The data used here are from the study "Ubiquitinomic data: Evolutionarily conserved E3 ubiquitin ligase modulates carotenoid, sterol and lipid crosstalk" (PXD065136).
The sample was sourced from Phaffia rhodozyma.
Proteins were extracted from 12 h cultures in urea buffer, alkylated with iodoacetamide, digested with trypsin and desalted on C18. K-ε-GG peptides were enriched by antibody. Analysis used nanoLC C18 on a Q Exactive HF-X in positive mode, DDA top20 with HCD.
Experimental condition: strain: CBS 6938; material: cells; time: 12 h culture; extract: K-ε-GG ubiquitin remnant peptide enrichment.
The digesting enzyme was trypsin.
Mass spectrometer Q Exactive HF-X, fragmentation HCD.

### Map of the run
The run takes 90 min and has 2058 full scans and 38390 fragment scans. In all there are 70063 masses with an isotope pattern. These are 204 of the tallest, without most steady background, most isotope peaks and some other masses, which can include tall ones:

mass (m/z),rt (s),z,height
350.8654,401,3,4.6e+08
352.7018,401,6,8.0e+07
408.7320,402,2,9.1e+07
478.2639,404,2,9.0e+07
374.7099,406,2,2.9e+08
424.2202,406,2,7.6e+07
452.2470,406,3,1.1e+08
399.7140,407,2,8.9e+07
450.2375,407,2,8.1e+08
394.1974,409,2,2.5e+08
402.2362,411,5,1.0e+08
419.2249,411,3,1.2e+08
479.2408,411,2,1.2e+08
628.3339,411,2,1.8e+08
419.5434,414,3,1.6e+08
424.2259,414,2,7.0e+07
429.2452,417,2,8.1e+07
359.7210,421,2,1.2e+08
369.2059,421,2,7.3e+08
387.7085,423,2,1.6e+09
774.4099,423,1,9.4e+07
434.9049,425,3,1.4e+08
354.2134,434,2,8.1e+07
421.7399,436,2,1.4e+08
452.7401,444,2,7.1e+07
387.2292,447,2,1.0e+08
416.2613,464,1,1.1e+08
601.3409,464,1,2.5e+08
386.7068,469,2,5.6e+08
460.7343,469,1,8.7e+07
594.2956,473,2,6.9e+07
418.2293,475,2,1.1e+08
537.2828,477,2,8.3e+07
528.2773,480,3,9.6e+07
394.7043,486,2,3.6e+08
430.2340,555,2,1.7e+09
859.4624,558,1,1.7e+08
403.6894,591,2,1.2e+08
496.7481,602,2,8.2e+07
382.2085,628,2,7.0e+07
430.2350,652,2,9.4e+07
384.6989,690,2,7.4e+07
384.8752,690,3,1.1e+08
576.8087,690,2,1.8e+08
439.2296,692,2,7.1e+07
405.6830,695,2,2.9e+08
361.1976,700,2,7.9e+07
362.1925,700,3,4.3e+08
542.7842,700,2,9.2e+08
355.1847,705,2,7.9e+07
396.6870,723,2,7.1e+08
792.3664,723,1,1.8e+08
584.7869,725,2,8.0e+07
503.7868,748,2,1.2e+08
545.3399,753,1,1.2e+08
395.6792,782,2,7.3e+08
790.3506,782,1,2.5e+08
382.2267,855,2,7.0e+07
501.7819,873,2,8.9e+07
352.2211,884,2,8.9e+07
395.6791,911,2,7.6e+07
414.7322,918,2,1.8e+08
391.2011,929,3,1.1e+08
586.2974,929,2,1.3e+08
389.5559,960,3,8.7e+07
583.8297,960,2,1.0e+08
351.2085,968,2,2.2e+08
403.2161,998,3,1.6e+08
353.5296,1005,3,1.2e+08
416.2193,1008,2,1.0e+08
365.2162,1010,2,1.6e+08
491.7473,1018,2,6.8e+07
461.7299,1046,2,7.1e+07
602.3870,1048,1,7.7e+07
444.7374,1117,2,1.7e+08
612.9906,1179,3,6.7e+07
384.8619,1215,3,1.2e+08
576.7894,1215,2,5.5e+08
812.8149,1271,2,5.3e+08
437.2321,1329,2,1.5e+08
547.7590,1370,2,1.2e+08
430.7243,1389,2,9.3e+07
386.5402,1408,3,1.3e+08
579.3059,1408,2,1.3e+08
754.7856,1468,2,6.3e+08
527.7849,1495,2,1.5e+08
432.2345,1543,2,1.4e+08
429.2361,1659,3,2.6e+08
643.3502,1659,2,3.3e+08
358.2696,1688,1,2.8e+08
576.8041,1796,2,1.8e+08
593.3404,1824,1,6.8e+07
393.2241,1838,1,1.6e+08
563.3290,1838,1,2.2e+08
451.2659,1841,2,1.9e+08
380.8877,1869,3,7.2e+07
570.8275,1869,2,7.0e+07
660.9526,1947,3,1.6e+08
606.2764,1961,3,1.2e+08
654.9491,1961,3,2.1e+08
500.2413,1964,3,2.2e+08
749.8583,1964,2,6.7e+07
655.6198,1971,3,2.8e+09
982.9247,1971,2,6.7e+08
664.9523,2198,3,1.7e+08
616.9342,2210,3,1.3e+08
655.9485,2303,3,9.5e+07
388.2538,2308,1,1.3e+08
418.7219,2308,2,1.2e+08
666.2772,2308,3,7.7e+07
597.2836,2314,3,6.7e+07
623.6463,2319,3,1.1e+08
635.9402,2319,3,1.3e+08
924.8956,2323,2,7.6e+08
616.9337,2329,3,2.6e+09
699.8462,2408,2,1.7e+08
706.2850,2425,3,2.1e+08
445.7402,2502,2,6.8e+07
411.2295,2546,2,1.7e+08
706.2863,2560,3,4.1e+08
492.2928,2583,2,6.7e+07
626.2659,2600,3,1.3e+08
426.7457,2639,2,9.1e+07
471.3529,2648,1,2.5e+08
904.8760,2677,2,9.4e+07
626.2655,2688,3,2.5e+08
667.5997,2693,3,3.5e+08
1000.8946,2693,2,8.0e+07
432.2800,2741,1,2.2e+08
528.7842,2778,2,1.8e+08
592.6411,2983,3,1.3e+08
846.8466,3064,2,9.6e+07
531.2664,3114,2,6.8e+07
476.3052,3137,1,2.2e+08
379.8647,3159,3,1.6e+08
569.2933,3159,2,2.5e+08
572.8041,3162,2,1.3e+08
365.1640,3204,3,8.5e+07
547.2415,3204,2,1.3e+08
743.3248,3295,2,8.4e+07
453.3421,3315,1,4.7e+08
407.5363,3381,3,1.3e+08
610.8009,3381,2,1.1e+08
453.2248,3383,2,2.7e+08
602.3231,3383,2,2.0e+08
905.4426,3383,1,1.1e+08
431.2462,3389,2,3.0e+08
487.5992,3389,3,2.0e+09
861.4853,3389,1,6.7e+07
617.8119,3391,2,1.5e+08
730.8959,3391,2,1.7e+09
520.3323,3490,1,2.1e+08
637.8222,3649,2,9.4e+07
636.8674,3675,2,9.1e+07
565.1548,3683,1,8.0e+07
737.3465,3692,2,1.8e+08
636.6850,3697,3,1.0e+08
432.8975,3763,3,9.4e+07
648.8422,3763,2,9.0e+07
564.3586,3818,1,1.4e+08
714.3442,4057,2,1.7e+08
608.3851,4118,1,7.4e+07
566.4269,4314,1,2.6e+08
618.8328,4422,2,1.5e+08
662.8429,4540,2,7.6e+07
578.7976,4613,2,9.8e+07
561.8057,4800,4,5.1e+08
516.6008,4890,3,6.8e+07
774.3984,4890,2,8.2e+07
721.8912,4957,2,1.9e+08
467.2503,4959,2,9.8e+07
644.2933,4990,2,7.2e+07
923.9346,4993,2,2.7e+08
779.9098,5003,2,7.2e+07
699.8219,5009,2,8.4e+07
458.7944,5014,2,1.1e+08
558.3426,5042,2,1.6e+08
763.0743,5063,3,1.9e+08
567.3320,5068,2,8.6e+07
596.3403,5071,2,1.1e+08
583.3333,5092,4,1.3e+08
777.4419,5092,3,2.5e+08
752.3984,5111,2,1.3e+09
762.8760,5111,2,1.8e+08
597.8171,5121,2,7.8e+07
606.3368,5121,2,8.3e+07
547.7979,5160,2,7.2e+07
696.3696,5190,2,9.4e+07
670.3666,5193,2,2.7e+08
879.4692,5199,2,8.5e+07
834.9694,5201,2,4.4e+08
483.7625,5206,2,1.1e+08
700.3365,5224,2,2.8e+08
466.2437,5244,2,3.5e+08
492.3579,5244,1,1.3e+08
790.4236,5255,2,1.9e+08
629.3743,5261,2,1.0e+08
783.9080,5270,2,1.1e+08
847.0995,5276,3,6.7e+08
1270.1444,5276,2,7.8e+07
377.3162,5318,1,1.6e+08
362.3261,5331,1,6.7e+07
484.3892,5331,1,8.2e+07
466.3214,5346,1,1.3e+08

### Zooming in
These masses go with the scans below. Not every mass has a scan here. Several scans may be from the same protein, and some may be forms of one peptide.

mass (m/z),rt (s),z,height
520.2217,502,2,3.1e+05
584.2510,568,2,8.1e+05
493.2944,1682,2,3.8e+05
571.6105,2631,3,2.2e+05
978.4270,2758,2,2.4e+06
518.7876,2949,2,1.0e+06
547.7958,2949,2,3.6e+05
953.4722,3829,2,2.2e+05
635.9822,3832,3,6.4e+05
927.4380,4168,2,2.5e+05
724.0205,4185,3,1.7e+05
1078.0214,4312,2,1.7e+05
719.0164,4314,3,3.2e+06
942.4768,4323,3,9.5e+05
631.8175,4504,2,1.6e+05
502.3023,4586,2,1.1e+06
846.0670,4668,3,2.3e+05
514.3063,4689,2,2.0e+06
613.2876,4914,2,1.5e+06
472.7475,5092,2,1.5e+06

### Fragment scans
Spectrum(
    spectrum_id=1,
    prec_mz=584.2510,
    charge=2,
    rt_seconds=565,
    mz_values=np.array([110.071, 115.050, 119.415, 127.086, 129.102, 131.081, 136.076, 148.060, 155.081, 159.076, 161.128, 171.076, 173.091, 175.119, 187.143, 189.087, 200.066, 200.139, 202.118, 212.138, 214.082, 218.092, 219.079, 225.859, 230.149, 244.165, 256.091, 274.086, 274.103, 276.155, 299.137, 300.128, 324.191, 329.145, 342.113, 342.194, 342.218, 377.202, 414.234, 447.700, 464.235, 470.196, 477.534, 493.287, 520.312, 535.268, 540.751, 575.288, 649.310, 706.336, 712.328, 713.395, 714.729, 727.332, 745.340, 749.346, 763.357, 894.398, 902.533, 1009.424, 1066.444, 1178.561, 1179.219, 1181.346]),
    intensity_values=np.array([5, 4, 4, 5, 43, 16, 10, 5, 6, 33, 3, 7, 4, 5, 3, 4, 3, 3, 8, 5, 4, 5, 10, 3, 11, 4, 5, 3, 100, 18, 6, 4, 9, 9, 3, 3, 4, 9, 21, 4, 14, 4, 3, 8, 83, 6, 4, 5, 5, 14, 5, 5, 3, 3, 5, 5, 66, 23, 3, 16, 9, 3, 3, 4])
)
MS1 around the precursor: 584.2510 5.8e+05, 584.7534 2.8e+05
Candidate sequences: {"TGDMGGNASTKE": "confident"}
From: Isocitrate dehydrogenase [NAD] subunit 1, mitochondrial (A0A0F7SHY1, Phaffia rhodozyma)
Peak identities:
115.050: internal-GG
131.081: a(2)
148.060: y(1)
159.076: b(2)
171.076: internal-ST-H2O
189.087: internal-ST
212.138: internal-TK-H2O
230.149: internal-TK
256.091: b(3)-H2O
274.103: b(3)
276.155: y(2)
300.128: internal-GGNA
377.202: y(3)
447.700: y(9)++
464.235: y(4)
535.268: y(5)
649.310: y(6)
706.336: y(7)
745.340: y(8)-H2O
763.357: y(8)
894.398: y(9)
1009.424: y(10)
1066.444: y(11)

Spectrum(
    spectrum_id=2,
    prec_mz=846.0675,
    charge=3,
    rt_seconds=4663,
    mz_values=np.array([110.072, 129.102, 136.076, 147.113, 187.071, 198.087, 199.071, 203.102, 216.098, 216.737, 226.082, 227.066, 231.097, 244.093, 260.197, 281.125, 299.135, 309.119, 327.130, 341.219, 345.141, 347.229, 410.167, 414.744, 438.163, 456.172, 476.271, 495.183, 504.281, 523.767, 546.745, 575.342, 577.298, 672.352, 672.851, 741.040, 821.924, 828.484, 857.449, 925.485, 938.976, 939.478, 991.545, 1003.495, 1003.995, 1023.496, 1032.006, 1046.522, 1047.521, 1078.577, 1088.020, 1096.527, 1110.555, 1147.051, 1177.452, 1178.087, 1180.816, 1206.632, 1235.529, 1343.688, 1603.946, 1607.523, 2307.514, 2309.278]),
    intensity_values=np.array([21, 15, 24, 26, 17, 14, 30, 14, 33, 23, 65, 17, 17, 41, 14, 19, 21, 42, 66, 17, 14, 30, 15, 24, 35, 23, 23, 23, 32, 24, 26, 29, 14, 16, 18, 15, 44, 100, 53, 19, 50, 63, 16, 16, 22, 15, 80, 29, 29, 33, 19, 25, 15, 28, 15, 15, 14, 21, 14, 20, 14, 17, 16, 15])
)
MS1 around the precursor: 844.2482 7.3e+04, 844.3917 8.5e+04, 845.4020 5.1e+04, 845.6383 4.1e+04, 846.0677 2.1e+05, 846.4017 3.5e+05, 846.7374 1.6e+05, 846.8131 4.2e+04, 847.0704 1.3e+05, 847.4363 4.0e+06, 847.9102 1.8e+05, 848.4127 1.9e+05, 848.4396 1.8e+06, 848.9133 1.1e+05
Candidate sequences: {"ENTEGEYAGLEHQSYPGVVESLK": "confident"}
From: Isocitrate dehydrogenase [NAD] subunit 1, mitochondrial (A0A0F7SHY1, Phaffia rhodozyma)
Peak identities:
110.072: immonium H
129.102: y(1)-H2O
136.076: immonium Y
147.113: y(1)
187.071: internal-EG
203.102: internal-TE-CO
216.098: a(2)
226.082: b(2)-H2O
227.066: b(2)-NH3
231.097: internal-TE
244.093: b(2)
260.197: y(2)
327.130: b(3)-H2O
345.141: b(3)
347.229: y(3)
414.744: y(8)++
456.172: b(4)-H2O
476.271: y(4)
575.342: y(5)
672.352: y(12)++
672.851: y(12)++ iso1
821.924: y(15)++
828.484: y(8)
857.449: y(16)++
938.976: y(17)++
939.478: y(17)++ iso1
991.545: y(9)
1003.495: y(18)++
1003.995: y(18)++ iso1
1023.496: y(19)-NH3++
1032.006: y(19)++
1078.577: y(10)
1088.020: y(20)-NH3++
1096.527: y(20)++
1147.051: y(21)++
1206.632: y(11)
1343.688: y(12)

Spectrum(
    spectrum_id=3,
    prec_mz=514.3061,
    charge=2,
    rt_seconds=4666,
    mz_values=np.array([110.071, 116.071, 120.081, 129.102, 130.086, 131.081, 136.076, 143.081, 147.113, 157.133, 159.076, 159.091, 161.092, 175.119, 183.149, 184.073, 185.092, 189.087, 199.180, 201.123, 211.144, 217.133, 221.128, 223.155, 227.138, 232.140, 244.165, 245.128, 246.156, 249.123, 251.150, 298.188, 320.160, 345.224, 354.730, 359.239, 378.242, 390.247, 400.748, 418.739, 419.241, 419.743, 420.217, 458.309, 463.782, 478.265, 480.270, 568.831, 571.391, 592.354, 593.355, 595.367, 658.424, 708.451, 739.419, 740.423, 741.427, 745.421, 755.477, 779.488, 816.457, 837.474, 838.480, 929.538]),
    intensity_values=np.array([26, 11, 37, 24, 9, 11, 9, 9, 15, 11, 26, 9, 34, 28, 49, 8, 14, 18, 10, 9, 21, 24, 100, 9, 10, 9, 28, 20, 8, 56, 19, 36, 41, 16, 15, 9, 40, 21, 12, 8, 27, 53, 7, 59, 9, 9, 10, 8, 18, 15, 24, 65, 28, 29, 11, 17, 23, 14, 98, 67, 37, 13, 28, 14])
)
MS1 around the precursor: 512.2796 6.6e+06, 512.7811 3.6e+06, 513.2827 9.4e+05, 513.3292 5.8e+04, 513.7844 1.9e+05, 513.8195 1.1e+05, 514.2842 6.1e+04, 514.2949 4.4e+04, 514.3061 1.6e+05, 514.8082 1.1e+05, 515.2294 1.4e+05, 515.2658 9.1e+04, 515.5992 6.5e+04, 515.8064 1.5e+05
Candidate sequences: {"TFALHLLGR": "confident"}
From: mRNA cleavage and polyadenylation factor II complex, subunit PTA1 (A0A0F7SL03, Phaffia rhodozyma)
Peak identities:
110.071: immonium H
120.081: immonium F
175.119: y(1)
221.128: a(2)
232.140: y(2)
249.123: b(2)
298.188: y(5)++
320.160: b(3)
345.224: y(3)
354.730: y(6)++
390.247: y(7)++
458.309: y(4)
463.782: y(8)++
595.367: y(5)
708.451: y(6)
779.488: y(7)

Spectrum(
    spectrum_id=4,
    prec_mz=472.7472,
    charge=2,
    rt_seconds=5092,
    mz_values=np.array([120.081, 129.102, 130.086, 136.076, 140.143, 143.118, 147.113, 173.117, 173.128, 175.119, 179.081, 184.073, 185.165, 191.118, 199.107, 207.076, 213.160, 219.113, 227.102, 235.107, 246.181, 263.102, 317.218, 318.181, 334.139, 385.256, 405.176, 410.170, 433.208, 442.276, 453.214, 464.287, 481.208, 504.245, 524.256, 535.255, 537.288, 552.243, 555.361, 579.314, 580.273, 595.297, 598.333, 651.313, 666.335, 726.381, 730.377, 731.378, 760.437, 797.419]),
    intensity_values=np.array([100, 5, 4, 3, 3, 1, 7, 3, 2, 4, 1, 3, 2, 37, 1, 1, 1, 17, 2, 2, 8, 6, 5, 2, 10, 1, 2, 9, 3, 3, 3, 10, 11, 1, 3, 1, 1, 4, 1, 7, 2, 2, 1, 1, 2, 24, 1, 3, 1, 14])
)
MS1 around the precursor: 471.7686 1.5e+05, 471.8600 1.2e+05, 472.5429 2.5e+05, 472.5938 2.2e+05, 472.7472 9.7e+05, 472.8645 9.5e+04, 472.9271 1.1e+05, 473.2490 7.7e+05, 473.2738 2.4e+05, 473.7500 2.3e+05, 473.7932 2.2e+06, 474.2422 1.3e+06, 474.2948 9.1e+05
Candidate sequences: {"FAFDFAVK": "confident"}
From: Isocitrate dehydrogenase [NAD] subunit 1, mitochondrial (A0A0F7SHY1, Phaffia rhodozyma)
Peak identities:
120.081: immonium F
129.102: y(1)-H2O
130.086: y(1)-NH3
147.113: y(1)
191.118: a(2)
219.113: b(2)
235.107: internal-FD-CO
246.181: y(2)
263.102: internal-FD
317.218: y(3)
318.181: internal-FAV
334.139: internal-AFD
410.170: internal-FDF
433.208: internal-DFAV
453.214: a(4)
464.287: y(4)
481.208: b(4)
579.314: y(5)
726.381: y(6)
797.419: y(7)

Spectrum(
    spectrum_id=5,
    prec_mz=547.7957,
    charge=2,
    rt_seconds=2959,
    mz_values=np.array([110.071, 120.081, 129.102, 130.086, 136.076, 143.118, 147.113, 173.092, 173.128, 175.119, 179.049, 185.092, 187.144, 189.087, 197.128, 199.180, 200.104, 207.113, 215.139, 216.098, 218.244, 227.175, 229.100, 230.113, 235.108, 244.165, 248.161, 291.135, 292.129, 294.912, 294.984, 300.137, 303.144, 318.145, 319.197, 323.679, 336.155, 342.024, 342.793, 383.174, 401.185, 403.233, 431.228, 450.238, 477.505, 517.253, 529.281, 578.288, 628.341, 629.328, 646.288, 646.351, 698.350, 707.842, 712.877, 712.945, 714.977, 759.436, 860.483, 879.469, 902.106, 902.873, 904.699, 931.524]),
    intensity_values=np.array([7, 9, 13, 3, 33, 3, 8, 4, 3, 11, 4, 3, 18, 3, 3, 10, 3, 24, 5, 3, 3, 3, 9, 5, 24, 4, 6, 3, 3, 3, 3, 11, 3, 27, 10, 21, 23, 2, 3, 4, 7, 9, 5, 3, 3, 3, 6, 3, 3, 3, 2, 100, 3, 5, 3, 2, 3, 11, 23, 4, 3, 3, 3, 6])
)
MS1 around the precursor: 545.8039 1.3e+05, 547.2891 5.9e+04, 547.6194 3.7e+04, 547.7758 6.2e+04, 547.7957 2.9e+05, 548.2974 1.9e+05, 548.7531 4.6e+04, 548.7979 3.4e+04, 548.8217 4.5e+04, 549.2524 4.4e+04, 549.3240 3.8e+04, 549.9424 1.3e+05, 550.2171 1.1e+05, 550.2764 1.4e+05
Candidate sequences: {"YATLPSVTSR": "confident"}
From: Isocitrate dehydrogenase [NAD] subunit 1, mitochondrial (A0A0F7SHY1, Phaffia rhodozyma)
Peak identities:
136.076: immonium Y
173.092: internal-AT
175.119: y(1)
185.092: internal-PS
187.144: internal-TL-CO
189.087: internal-TS
197.128: internal-TL-H2O
207.113: a(2)
215.139: internal-TL
235.108: b(2)
318.145: b(3)-H2O
323.679: y(6)++
336.155: b(3)
431.228: b(4)-H2O
628.341: y(6)-H2O
629.328: y(6)-NH3
646.351: y(6)
759.436: y(7)
860.483: y(8)
931.524: y(9)

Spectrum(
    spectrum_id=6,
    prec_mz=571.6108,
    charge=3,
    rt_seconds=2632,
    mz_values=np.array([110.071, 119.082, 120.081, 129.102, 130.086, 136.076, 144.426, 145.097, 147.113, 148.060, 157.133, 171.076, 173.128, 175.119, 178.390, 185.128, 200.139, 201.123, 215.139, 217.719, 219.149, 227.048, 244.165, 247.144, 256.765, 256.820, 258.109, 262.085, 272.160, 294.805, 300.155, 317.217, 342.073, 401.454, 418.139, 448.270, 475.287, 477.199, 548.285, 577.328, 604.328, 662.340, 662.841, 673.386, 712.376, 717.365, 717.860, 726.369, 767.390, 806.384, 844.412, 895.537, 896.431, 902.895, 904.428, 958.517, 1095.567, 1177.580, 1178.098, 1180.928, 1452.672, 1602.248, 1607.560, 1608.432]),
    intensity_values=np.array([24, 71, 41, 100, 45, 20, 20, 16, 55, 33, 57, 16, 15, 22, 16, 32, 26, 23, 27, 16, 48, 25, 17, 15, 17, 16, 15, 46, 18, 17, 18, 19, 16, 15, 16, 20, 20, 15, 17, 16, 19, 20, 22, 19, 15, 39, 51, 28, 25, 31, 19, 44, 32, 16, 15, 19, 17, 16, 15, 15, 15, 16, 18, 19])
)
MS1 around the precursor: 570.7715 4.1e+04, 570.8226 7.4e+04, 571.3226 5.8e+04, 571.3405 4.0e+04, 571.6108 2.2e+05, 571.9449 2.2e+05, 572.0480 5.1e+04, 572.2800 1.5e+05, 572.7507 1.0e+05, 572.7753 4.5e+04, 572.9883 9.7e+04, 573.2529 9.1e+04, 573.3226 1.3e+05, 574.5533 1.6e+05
Candidate sequences: {"TC[Carbamidomethyl]QEVAKEYESAGIK": "confident"}
From: Isocitrate dehydrogenase [NAD] subunit 1, mitochondrial (A0A0F7SHY1, Phaffia rhodozyma)
Peak identities:
129.102: y(1)-H2O
130.086: y(1)-NH3
136.076: immonium Y
147.113: y(1)
262.085: b(2)
300.155: internal-EVA
317.217: y(3)
418.139: internal-C[Carbamidomethyl]QE
475.287: y(5)
548.285: y(10)++
604.328: y(6)
662.340: y(12)++
662.841: y(12)++ iso1
717.365: y(13)-H2O++
717.860: y(13)-NH3++
726.369: y(13)++
767.390: y(7)
806.384: y(14)++
896.431: y(8)
1095.567: y(10)

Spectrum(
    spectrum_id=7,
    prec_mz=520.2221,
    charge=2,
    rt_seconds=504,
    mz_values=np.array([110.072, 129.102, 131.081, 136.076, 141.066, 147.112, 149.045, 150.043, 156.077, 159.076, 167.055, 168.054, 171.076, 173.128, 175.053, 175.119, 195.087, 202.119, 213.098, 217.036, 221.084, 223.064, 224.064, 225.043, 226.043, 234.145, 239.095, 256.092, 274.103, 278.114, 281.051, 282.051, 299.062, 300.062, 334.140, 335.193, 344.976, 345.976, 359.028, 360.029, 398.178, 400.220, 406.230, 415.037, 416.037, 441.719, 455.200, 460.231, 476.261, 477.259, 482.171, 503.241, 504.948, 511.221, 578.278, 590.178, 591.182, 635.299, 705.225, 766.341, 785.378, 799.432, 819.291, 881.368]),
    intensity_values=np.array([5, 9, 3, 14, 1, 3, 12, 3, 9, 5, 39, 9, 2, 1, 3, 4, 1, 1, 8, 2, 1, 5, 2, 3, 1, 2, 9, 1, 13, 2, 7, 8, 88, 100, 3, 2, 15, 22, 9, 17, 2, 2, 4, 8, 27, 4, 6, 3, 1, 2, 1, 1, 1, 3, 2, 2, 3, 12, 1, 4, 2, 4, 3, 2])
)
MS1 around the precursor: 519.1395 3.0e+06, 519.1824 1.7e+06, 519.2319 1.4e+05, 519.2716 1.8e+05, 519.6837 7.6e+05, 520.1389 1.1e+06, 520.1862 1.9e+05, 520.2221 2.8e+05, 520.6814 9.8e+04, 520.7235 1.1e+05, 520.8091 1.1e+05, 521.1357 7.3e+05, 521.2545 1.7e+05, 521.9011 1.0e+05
Against scan 1, the neutral mass is about 128.06 Da lighter. The peaks in common include scan 1's b(2) and b(3). Shifted by that mass: that scan's y(7) to 578.278 (y(6) here), y(8) to 635.299 (y(7) here), y(9) to 766.341 (y(8) here), y(10) to 881.368 (y(9) here).
Candidate sequences: {"TGDMGGN[Deamidated]ASTK": "fairly confident"}
From: Isocitrate dehydrogenase [NAD] subunit 1, mitochondrial (A0A0F7SHY1, Phaffia rhodozyma)
Peak identities:
129.102: y(1)-H2O
131.081: a(2)
141.066: b(2)-H2O
147.112: y(1)
159.076: b(2)
256.092: b(3)-H2O
274.103: b(3)
335.193: y(3)
406.230: y(4)
503.241: y(5)-H2O
511.221: precursor-H2O++
578.278: y(6)
635.299: y(7)
766.341: y(8)
881.368: y(9)

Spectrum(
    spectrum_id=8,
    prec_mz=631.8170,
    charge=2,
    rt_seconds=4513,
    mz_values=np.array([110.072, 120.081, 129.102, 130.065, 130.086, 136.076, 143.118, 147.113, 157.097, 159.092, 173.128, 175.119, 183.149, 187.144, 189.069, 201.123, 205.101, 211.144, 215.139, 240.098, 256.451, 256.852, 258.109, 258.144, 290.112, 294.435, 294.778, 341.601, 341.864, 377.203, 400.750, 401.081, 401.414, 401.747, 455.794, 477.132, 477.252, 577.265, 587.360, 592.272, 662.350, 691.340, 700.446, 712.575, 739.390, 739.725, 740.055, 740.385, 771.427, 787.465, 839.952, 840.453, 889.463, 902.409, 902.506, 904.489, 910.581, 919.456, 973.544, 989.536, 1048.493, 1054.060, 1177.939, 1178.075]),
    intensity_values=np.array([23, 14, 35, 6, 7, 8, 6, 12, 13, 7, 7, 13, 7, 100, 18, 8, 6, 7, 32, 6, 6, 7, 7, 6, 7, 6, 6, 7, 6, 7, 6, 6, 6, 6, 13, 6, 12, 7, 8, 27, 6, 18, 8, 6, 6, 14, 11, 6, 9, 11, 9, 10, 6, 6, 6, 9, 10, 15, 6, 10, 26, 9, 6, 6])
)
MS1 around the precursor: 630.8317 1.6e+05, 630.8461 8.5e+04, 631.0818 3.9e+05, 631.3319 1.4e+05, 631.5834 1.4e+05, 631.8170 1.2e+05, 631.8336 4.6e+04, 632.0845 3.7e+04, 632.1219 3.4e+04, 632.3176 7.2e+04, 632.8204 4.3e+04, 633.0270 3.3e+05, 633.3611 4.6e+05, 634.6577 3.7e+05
Candidate sequences: {"TLEDIVN[Deamidated]GWSK": "confident"}
From: Nucleoporin NSP1 (A0A0F7SJM3, Phaffia rhodozyma)
Peak identities:
129.102: y(1)-H2O
130.086: y(1)-NH3
147.113: y(1)
159.092: immonium W
187.144: a(2)
215.139: b(2)
592.272: y(5)
691.340: y(6)
919.456: y(8)
1048.493: y(9)

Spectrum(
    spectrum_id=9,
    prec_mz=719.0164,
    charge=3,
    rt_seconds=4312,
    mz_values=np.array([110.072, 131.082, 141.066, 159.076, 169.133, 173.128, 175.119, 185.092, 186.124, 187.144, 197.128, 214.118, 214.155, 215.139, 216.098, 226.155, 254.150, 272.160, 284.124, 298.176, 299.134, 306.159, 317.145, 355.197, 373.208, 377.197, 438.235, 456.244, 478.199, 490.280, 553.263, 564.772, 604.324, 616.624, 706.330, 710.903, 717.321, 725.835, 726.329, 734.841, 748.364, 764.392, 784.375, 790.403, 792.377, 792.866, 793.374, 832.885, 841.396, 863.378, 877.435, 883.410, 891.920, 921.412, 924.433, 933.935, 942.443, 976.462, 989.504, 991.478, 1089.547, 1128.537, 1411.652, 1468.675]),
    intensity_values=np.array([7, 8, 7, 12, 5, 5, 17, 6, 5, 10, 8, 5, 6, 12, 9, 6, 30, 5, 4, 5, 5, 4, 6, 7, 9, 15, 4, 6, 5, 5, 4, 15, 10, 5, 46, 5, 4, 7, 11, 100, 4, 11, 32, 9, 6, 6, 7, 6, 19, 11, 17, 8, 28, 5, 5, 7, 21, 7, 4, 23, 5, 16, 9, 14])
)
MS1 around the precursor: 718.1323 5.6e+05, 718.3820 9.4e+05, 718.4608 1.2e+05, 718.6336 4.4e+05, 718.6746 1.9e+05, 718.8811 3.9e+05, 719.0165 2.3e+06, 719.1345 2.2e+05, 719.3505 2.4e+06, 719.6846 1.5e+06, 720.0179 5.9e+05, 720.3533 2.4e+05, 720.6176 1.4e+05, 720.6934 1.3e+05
Candidate sequences: {"GTLTTNVGPGEHNSWNIAMR": "confident"}
From: Isocitrate dehydrogenase [NAD] subunit 1, mitochondrial (A0A0F7SHY1, Phaffia rhodozyma)
Peak identities:
110.072: immonium H
131.082: a(2)
141.066: b(2)-H2O
159.076: b(2)
175.119: y(1)
186.124: internal-NV-CO
187.144: internal-TL-CO
197.128: internal-TL-H2O
214.118: internal-NV
215.139: internal-TL
216.098: internal-TN
254.150: b(3)-H2O
272.160: b(3)
284.124: internal-PGE
299.134: internal-TTN-H2O
306.159: y(2)
317.145: internal-TTN
355.197: b(4)-H2O
373.208: b(4)
377.197: y(3)
456.244: b(5)-H2O
490.280: y(4)
564.772: y(9)++
604.324: y(5)
706.330: y(12)++
725.835: y(13)-H2O++
726.329: y(13)-NH3++
734.841: y(13)++
784.375: y(14)++
790.403: y(6)
832.885: y(15)-NH3++
841.396: y(15)++
877.435: y(7)
883.410: y(16)-NH3++
891.920: y(16)++
933.935: y(17)-NH3++
942.443: y(17)++
991.478: y(8)
1128.537: y(9)
1411.652: y(12)
1468.675: y(13)

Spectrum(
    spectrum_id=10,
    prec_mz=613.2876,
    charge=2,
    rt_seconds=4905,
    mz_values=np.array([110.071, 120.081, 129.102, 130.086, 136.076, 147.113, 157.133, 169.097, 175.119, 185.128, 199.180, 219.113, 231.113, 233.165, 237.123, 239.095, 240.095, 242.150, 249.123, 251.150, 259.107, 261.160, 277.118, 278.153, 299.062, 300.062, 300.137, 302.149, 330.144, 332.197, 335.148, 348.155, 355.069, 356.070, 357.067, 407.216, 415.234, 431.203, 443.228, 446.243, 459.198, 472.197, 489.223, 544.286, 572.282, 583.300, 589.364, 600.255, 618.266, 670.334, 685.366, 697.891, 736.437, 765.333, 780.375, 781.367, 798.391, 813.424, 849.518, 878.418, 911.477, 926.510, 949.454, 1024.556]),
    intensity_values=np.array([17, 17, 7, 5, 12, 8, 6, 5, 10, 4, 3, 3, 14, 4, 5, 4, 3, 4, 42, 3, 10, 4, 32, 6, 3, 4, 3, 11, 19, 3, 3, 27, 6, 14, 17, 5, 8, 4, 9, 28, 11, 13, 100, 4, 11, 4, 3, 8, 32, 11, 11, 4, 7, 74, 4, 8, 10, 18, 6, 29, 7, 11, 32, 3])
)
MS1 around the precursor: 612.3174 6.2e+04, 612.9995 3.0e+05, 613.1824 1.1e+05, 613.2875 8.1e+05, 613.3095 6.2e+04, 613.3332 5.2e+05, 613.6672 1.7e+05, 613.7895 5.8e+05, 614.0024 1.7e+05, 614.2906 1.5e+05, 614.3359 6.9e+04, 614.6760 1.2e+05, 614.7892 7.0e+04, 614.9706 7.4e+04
Candidate sequences: {"EFALFEPGC[Carbamidomethyl]R": "confident"}
From: Isocitrate dehydrogenase [NAD] subunit 1, mitochondrial (A0A0F7SHY1, Phaffia rhodozyma)
Peak identities:
120.081: immonium F
157.133: internal-AL-CO
175.119: y(1)
185.128: internal-AL
219.113: internal-FA
233.165: internal-LF-CO
249.123: a(2)
259.107: b(2)-H2O
261.160: internal-LF
277.118: b(2)
330.144: b(3)-H2O
332.197: internal-FAL
335.148: y(2)
348.155: b(3)
431.203: y(7)-NH3++
443.228: b(4)-H2O
472.197: y(4)-NH3
489.223: y(4)
600.255: y(5)-H2O
618.266: y(5)
765.333: y(6)
878.418: y(7)
949.454: y(8)
Probably mixed in: ASYHILQLLQSHPAMK (3+, m/z 613.00): y(1) 147.113, y(2) 278.153, y(4) 446.243, b(4) 459.198, b(5) 572.282, y(5) 583.300, y(6) 670.334, b(6) 685.366, y(7) 798.391, b(7) 813.424, y(8) 911.477, b(8) 926.510, y(9) 1024.556

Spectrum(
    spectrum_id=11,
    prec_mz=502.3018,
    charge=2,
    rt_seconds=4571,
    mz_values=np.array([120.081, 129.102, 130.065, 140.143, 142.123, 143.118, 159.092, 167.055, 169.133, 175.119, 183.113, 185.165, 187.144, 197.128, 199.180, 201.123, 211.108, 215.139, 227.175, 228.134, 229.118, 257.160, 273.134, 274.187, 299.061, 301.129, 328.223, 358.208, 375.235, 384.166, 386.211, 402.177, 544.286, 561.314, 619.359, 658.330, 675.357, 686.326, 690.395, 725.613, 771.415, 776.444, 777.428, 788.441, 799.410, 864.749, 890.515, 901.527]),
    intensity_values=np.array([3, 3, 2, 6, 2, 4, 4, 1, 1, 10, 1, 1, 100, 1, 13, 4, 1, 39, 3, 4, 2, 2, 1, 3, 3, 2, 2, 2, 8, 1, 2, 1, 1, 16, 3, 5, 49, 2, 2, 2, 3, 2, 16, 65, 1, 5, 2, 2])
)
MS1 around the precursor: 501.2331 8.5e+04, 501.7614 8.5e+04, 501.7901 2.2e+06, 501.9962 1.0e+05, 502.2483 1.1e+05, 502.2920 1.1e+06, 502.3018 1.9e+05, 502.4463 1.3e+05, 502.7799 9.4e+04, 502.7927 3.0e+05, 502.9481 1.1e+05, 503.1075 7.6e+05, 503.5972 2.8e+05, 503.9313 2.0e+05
Candidate sequences: {"ILSASLMLR": "leaning"}
From: Isocitrate dehydrogenase [NAD] subunit 1, mitochondrial (A0A0F7SHY1, Phaffia rhodozyma), if the peptide is right
Peak identities:
175.119: y(1)
199.180: a(2)
227.175: b(2)
619.359: y(5)
690.395: y(6)
777.428: y(7)
890.515: y(8)

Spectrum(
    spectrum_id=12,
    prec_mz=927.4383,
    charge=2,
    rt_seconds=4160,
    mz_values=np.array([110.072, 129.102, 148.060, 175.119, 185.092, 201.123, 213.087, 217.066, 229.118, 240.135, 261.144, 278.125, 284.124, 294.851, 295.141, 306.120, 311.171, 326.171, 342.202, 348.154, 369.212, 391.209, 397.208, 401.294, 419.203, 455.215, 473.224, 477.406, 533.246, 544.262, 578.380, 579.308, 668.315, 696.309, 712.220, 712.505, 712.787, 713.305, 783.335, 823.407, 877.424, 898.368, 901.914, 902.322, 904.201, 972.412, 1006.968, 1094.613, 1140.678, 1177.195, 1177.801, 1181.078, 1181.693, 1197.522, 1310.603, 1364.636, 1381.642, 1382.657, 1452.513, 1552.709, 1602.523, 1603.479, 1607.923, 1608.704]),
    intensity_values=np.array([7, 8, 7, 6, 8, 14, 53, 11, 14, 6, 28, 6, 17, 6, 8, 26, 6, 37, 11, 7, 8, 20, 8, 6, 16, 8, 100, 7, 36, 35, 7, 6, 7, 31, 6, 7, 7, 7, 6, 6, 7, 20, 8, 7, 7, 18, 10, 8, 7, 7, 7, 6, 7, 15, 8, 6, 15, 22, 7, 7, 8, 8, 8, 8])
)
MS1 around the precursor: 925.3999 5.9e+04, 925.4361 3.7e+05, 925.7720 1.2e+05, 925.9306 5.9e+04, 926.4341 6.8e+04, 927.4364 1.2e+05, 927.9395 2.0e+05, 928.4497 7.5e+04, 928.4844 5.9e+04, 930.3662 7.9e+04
Candidate sequences: {"[Gln->pyro-Glu]-QGHINYSDGK[GG]IAPDLE": "confident"}
From: Uncharacterized protein (A0A0F7SQZ8, Phaffia rhodozyma)
Peak identities:
110.072: immonium H
148.060: y(1)
185.092: internal-PD-CO
201.123: internal-DL-CO
213.087: internal-PD
229.118: internal-DL
261.144: y(2)
278.125: a(3)
284.124: internal-APD
306.120: b(3)
326.171: internal-PDL
391.209: a(4)
397.208: internal-IAPD
419.203: b(4)
455.215: y(4)-H2O
473.224: y(4)
533.246: b(5)
544.262: y(5)
668.315: a(6)
696.309: b(6)
783.335: b(7)
898.368: b(8)
1197.522: b(10)
1310.603: b(11)
1381.642: b(12)

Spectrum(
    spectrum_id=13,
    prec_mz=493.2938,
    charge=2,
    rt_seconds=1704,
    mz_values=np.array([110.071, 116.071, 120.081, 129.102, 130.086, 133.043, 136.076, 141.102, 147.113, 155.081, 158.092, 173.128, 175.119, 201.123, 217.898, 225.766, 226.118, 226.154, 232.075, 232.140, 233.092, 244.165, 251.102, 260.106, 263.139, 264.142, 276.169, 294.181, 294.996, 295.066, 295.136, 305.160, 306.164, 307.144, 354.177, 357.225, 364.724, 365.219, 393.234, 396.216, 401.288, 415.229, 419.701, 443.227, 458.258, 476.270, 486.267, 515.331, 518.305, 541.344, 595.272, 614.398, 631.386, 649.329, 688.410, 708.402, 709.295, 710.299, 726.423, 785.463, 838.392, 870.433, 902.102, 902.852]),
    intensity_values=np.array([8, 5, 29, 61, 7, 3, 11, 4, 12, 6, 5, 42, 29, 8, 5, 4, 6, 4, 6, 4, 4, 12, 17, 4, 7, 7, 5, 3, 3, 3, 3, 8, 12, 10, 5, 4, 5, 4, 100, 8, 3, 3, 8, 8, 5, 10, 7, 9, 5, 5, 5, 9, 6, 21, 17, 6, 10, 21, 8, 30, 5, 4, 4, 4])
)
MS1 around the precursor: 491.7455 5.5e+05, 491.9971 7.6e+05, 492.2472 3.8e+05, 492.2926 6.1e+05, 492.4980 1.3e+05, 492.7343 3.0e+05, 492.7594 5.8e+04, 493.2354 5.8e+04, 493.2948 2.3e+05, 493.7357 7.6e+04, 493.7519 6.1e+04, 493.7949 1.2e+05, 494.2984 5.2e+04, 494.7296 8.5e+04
Candidate sequences: {"SLPGLK[GG]TR": "confident"}
From: Isocitrate dehydrogenase [NAD] subunit 1, mitochondrial (A0A0F7SHY1, Phaffia rhodozyma)
Peak identities:
158.092: y(1)-NH3
173.128: a(2)
175.119: y(1)
201.123: b(2)
276.169: y(2)
393.234: y(6)++
518.305: y(3)
631.386: y(4)
688.410: y(5)
785.463: y(6)

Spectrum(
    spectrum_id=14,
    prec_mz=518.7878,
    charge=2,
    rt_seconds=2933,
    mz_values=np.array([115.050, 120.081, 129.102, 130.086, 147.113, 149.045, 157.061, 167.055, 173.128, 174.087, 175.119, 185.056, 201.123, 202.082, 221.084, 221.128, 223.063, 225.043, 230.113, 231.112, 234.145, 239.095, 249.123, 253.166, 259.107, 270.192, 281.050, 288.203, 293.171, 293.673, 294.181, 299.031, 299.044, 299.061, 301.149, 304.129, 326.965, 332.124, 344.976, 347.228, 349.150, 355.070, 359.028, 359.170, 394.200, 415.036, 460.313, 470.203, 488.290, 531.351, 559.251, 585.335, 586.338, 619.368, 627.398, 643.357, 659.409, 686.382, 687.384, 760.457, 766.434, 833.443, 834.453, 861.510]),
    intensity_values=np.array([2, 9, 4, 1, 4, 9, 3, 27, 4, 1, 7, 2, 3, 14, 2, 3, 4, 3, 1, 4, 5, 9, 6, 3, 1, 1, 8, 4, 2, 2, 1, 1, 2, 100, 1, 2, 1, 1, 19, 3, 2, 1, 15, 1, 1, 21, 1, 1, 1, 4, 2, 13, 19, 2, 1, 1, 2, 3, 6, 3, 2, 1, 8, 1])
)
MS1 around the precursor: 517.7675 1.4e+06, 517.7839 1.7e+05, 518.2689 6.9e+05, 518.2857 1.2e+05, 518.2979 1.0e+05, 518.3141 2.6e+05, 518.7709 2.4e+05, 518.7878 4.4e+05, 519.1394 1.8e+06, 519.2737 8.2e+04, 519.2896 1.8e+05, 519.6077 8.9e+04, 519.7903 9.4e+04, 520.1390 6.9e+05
Candidate sequences: {"EFTQAIISK": "fairly confident"}
From: Isocitrate dehydrogenase [NAD] subunit 1, mitochondrial (A0A0F7SHY1, Phaffia rhodozyma)
Peak identities:
120.081: immonium F
129.102: y(1)-H2O
130.086: y(1)-NH3
147.113: y(1)
234.145: y(2)
249.123: a(2)
259.107: b(2)-H2O
347.228: y(3)
460.313: y(4)
531.351: y(5)
559.251: b(5)-H2O
659.409: y(6)
760.457: y(7)
Probably mixed in: LRFPLPHR (2+, m/z 518.31): y(1) 175.119, b(2) 270.192, y(5) 619.368, b(5) 627.398, y(6) 766.434, b(7) 861.510

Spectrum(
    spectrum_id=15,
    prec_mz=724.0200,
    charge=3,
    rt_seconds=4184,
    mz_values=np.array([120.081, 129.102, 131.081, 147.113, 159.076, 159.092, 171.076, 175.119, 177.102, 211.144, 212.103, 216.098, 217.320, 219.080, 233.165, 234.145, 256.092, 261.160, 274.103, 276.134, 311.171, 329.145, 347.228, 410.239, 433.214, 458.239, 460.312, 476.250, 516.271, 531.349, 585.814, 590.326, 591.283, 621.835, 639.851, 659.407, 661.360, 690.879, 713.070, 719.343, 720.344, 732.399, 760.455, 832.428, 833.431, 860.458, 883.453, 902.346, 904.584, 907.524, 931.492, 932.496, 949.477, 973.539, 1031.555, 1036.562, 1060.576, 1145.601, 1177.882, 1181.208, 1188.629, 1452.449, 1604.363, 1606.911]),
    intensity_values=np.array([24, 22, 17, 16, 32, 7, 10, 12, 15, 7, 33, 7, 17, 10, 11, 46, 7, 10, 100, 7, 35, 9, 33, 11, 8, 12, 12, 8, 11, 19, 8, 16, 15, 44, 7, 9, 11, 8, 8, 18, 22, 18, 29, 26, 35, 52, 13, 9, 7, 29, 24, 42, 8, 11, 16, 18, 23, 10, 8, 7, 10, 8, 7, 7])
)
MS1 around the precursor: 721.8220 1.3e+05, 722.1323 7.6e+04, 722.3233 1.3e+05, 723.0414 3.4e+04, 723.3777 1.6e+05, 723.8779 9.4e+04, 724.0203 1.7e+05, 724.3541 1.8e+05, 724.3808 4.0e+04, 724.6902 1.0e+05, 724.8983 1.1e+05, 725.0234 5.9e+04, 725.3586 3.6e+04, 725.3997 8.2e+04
Compared with scan 14, this peptide measures about 1133.48 Da heavier. Recurring here: that scan's y(1), y(2), y(3), y(4), y(5), y(6) and y(7).
Candidate sequences: {"TGDMGGNASTK[GG]EFTQAIISK": "confident"}
From: Isocitrate dehydrogenase [NAD] subunit 1, mitochondrial (A0A0F7SHY1, Phaffia rhodozyma)
Peak identities:
120.081: immonium F
129.102: y(1)-H2O
131.081: a(2)
147.113: y(1)
159.076: b(2)
234.145: y(2)
256.092: b(3)-H2O
274.103: b(3)
347.228: y(3)
460.312: y(4)
531.349: y(5)
639.851: y(10)++
659.407: y(6)
760.455: y(7)
883.453: y(16)++
907.524: y(8)
1036.562: y(9)
Probably mixed in: IFQSIQAASQSIR (2+, m/z 724.90): y(1) 175.119, b(2) 261.160, b(4) 476.250, y(5) 590.326, y(6) 661.360, y(7) 732.399, y(8) 860.458, y(9) 973.539, y(10) 1060.576, y(11) 1188.629

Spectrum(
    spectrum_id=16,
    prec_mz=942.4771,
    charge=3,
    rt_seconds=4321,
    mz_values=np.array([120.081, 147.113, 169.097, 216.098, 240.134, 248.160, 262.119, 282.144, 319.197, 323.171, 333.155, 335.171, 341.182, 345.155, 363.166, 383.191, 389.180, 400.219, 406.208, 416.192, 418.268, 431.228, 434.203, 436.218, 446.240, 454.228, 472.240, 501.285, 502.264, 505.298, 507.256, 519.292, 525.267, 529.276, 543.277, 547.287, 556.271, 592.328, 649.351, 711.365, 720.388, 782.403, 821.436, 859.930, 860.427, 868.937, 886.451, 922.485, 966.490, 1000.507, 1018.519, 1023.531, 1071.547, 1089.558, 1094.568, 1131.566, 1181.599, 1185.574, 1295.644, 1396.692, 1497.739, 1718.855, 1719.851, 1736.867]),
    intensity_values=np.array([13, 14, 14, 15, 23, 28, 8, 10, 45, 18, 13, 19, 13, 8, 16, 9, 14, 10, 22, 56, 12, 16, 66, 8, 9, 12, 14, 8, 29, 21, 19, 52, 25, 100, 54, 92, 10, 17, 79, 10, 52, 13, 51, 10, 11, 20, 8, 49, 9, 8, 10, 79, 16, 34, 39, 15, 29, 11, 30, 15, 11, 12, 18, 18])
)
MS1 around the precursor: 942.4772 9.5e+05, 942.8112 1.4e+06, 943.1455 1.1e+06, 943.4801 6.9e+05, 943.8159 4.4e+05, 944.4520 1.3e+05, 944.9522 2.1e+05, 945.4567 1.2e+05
Candidate sequences: {"TGGFALPTTTAAPAATTNSATTTAGSSVATK": "confident"}
From: Nucleoporin NSP1 (A0A0F7SJM3, Phaffia rhodozyma)
Peak identities:
120.081: immonium F
147.113: y(1)
169.097: internal-AP
216.098: b(3)
240.134: internal-AAP
248.160: y(2)
262.119: internal-GGF
319.197: y(3)
333.155: internal-GGFA
335.171: a(4)
341.182: internal-TAAP
345.155: b(4)-H2O
363.166: b(4)
406.208: a(5)
416.192: b(5)-H2O
418.268: y(4)
434.203: b(5)
472.240: internal-PTTTA
505.298: y(5)
519.292: a(6)
529.276: b(6)-H2O
543.277: internal-PTTTAA
547.287: b(6)
556.271: internal-PAATTN
592.328: y(6)
649.351: y(7)
720.388: y(8)
821.436: y(9)
859.930: y(19)-H2O++
860.427: y(19)-NH3++
868.937: y(19)++
922.485: y(10)
1000.507: b(11)-H2O
1018.519: b(11)
1023.531: y(11)
1071.547: b(12)-H2O
1089.558: b(12)
1094.568: y(12)
1131.566: y(25)-NH3++
1181.599: y(13)
1295.644: y(14)
1396.692: y(15)
1497.739: y(16)
1718.855: y(19)-H2O
1719.851: y(19)-NH3
1736.867: y(19)

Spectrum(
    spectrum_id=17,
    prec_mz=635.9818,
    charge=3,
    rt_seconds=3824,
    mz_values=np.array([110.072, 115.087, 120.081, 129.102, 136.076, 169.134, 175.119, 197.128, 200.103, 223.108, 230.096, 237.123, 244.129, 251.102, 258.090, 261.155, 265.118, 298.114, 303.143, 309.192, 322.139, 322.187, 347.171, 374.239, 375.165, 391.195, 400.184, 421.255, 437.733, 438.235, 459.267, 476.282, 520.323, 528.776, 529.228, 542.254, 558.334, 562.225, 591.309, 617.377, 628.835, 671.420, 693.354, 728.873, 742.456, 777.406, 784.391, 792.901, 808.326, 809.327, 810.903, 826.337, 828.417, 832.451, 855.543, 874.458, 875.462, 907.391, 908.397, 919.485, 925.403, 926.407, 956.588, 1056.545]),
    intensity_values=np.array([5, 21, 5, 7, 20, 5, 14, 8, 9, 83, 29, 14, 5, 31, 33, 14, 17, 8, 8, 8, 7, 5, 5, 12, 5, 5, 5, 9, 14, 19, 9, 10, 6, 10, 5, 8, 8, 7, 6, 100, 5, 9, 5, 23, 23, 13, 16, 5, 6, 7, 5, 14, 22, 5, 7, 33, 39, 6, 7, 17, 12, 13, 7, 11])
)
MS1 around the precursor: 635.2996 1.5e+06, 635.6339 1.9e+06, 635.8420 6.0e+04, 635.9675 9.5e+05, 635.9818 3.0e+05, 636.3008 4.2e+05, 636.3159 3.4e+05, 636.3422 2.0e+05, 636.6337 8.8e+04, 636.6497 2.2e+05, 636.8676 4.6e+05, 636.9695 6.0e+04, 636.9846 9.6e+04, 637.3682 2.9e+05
Candidate sequences: {"SYAQAESLHSQLDTLSR": "confident"}
From: Nucleoporin NSP1 (A0A0F7SJM3, Phaffia rhodozyma)
Peak identities:
110.072: immonium H
136.076: immonium Y
175.119: y(1)
223.108: a(2)
251.102: b(2)
322.139: b(3)
400.184: internal-AQAE
476.282: y(4)
528.776: y(9)++
529.228: b(10)-NH3++
591.309: y(5)
628.835: y(11)++
693.354: y(12)++
728.873: y(13)++
784.391: y(14)-NH3++
792.901: y(14)++
828.417: y(15)++
832.451: y(7)
919.485: y(8)
1056.545: y(9)
Probably mixed in: TGGTTIALVGQVR (2+, m/z 636.87): y(4) 459.267, y(5) 558.334, y(6) 671.420, y(7) 742.456, y(8) 855.543, y(9) 956.588

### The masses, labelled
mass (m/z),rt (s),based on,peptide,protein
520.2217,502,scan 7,TGDMGGN[Deamidated]ASTK,"Isocitrate dehydrogenase [NAD] subunit 1, mitochondrial (A0A0F7SHY1)"
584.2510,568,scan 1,TGDMGGNASTKE,"Isocitrate dehydrogenase [NAD] subunit 1, mitochondrial (A0A0F7SHY1)"
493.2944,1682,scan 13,SLPGLK[GG]TR,"Isocitrate dehydrogenase [NAD] subunit 1, mitochondrial (A0A0F7SHY1)"
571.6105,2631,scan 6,TC[Carbamidomethyl]QEVAKEYESAGIK,"Isocitrate dehydrogenase [NAD] subunit 1, mitochondrial (A0A0F7SHY1)"
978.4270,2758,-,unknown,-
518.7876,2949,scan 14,EFTQAIISK,"Isocitrate dehydrogenase [NAD] subunit 1, mitochondrial (A0A0F7SHY1)"
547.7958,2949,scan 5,YATLPSVTSR,"Isocitrate dehydrogenase [NAD] subunit 1, mitochondrial (A0A0F7SHY1)"
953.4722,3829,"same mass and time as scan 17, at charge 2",SYAQAESLHSQLDTLSR,Nucleoporin NSP1 (A0A0F7SJM3)
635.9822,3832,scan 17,SYAQAESLHSQLDTLSR,Nucleoporin NSP1 (A0A0F7SJM3)
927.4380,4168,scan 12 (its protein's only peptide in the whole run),[Gln->pyro-Glu]-QGHINYSDGK[GG]IAPDLE,Uncharacterized protein (A0A0F7SQZ8) (rests on one peptide)
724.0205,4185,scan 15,TGDMGGNASTK[GG]EFTQAIISK,"Isocitrate dehydrogenase [NAD] subunit 1, mitochondrial (A0A0F7SHY1)"
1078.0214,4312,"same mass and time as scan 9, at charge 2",GTLTTNVGPGEHNSWNIAMR,"Isocitrate dehydrogenase [NAD] subunit 1, mitochondrial (A0A0F7SHY1)"
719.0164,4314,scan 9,GTLTTNVGPGEHNSWNIAMR,"Isocitrate dehydrogenase [NAD] subunit 1, mitochondrial (A0A0F7SHY1)"
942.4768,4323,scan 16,TGGFALPTTTAAPAATTNSATTTAGSSVATK,Nucleoporin NSP1 (A0A0F7SJM3)
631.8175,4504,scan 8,TLEDIVN[Deamidated]GWSK,Nucleoporin NSP1 (A0A0F7SJM3)
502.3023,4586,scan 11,ILSASLMLR (uncertain),"Isocitrate dehydrogenase [NAD] subunit 1, mitochondrial (A0A0F7SHY1), if the peptide is right"
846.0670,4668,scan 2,ENTEGEYAGLEHQSYPGVVESLK,"Isocitrate dehydrogenase [NAD] subunit 1, mitochondrial (A0A0F7SHY1)"
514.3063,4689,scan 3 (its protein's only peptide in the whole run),TFALHLLGR,"mRNA cleavage and polyadenylation factor II complex, subunit PTA1 (A0A0F7SL03) (rests on one peptide)"
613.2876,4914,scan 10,EFALFEPGC[Carbamidomethyl]R,"Isocitrate dehydrogenase [NAD] subunit 1, mitochondrial (A0A0F7SHY1)"
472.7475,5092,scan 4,FAFDFAVK,"Isocitrate dehydrogenase [NAD] subunit 1, mitochondrial (A0A0F7SHY1)"

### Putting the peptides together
- Scans 1, 2, 4, 5, 6, 7, 9, 10, 13, 14 and 15: 11 peptides of Isocitrate dehydrogenase [NAD] subunit 1, mitochondrial (A0A0F7SHY1, Phaffia rhodozyma). These scans cover residues 28-37, 109-128, 142-149, 160-182, 195-202, 227-241, 296-305 and 357-376 of its 382 residues. Scan 11 may belong here too.
- Scans 8, 16 and 17: 3 peptides of Nucleoporin NSP1 (A0A0F7SJM3, Phaffia rhodozyma). These scans cover residues 385-415, 428-438 and 543-559 of its 716 residues.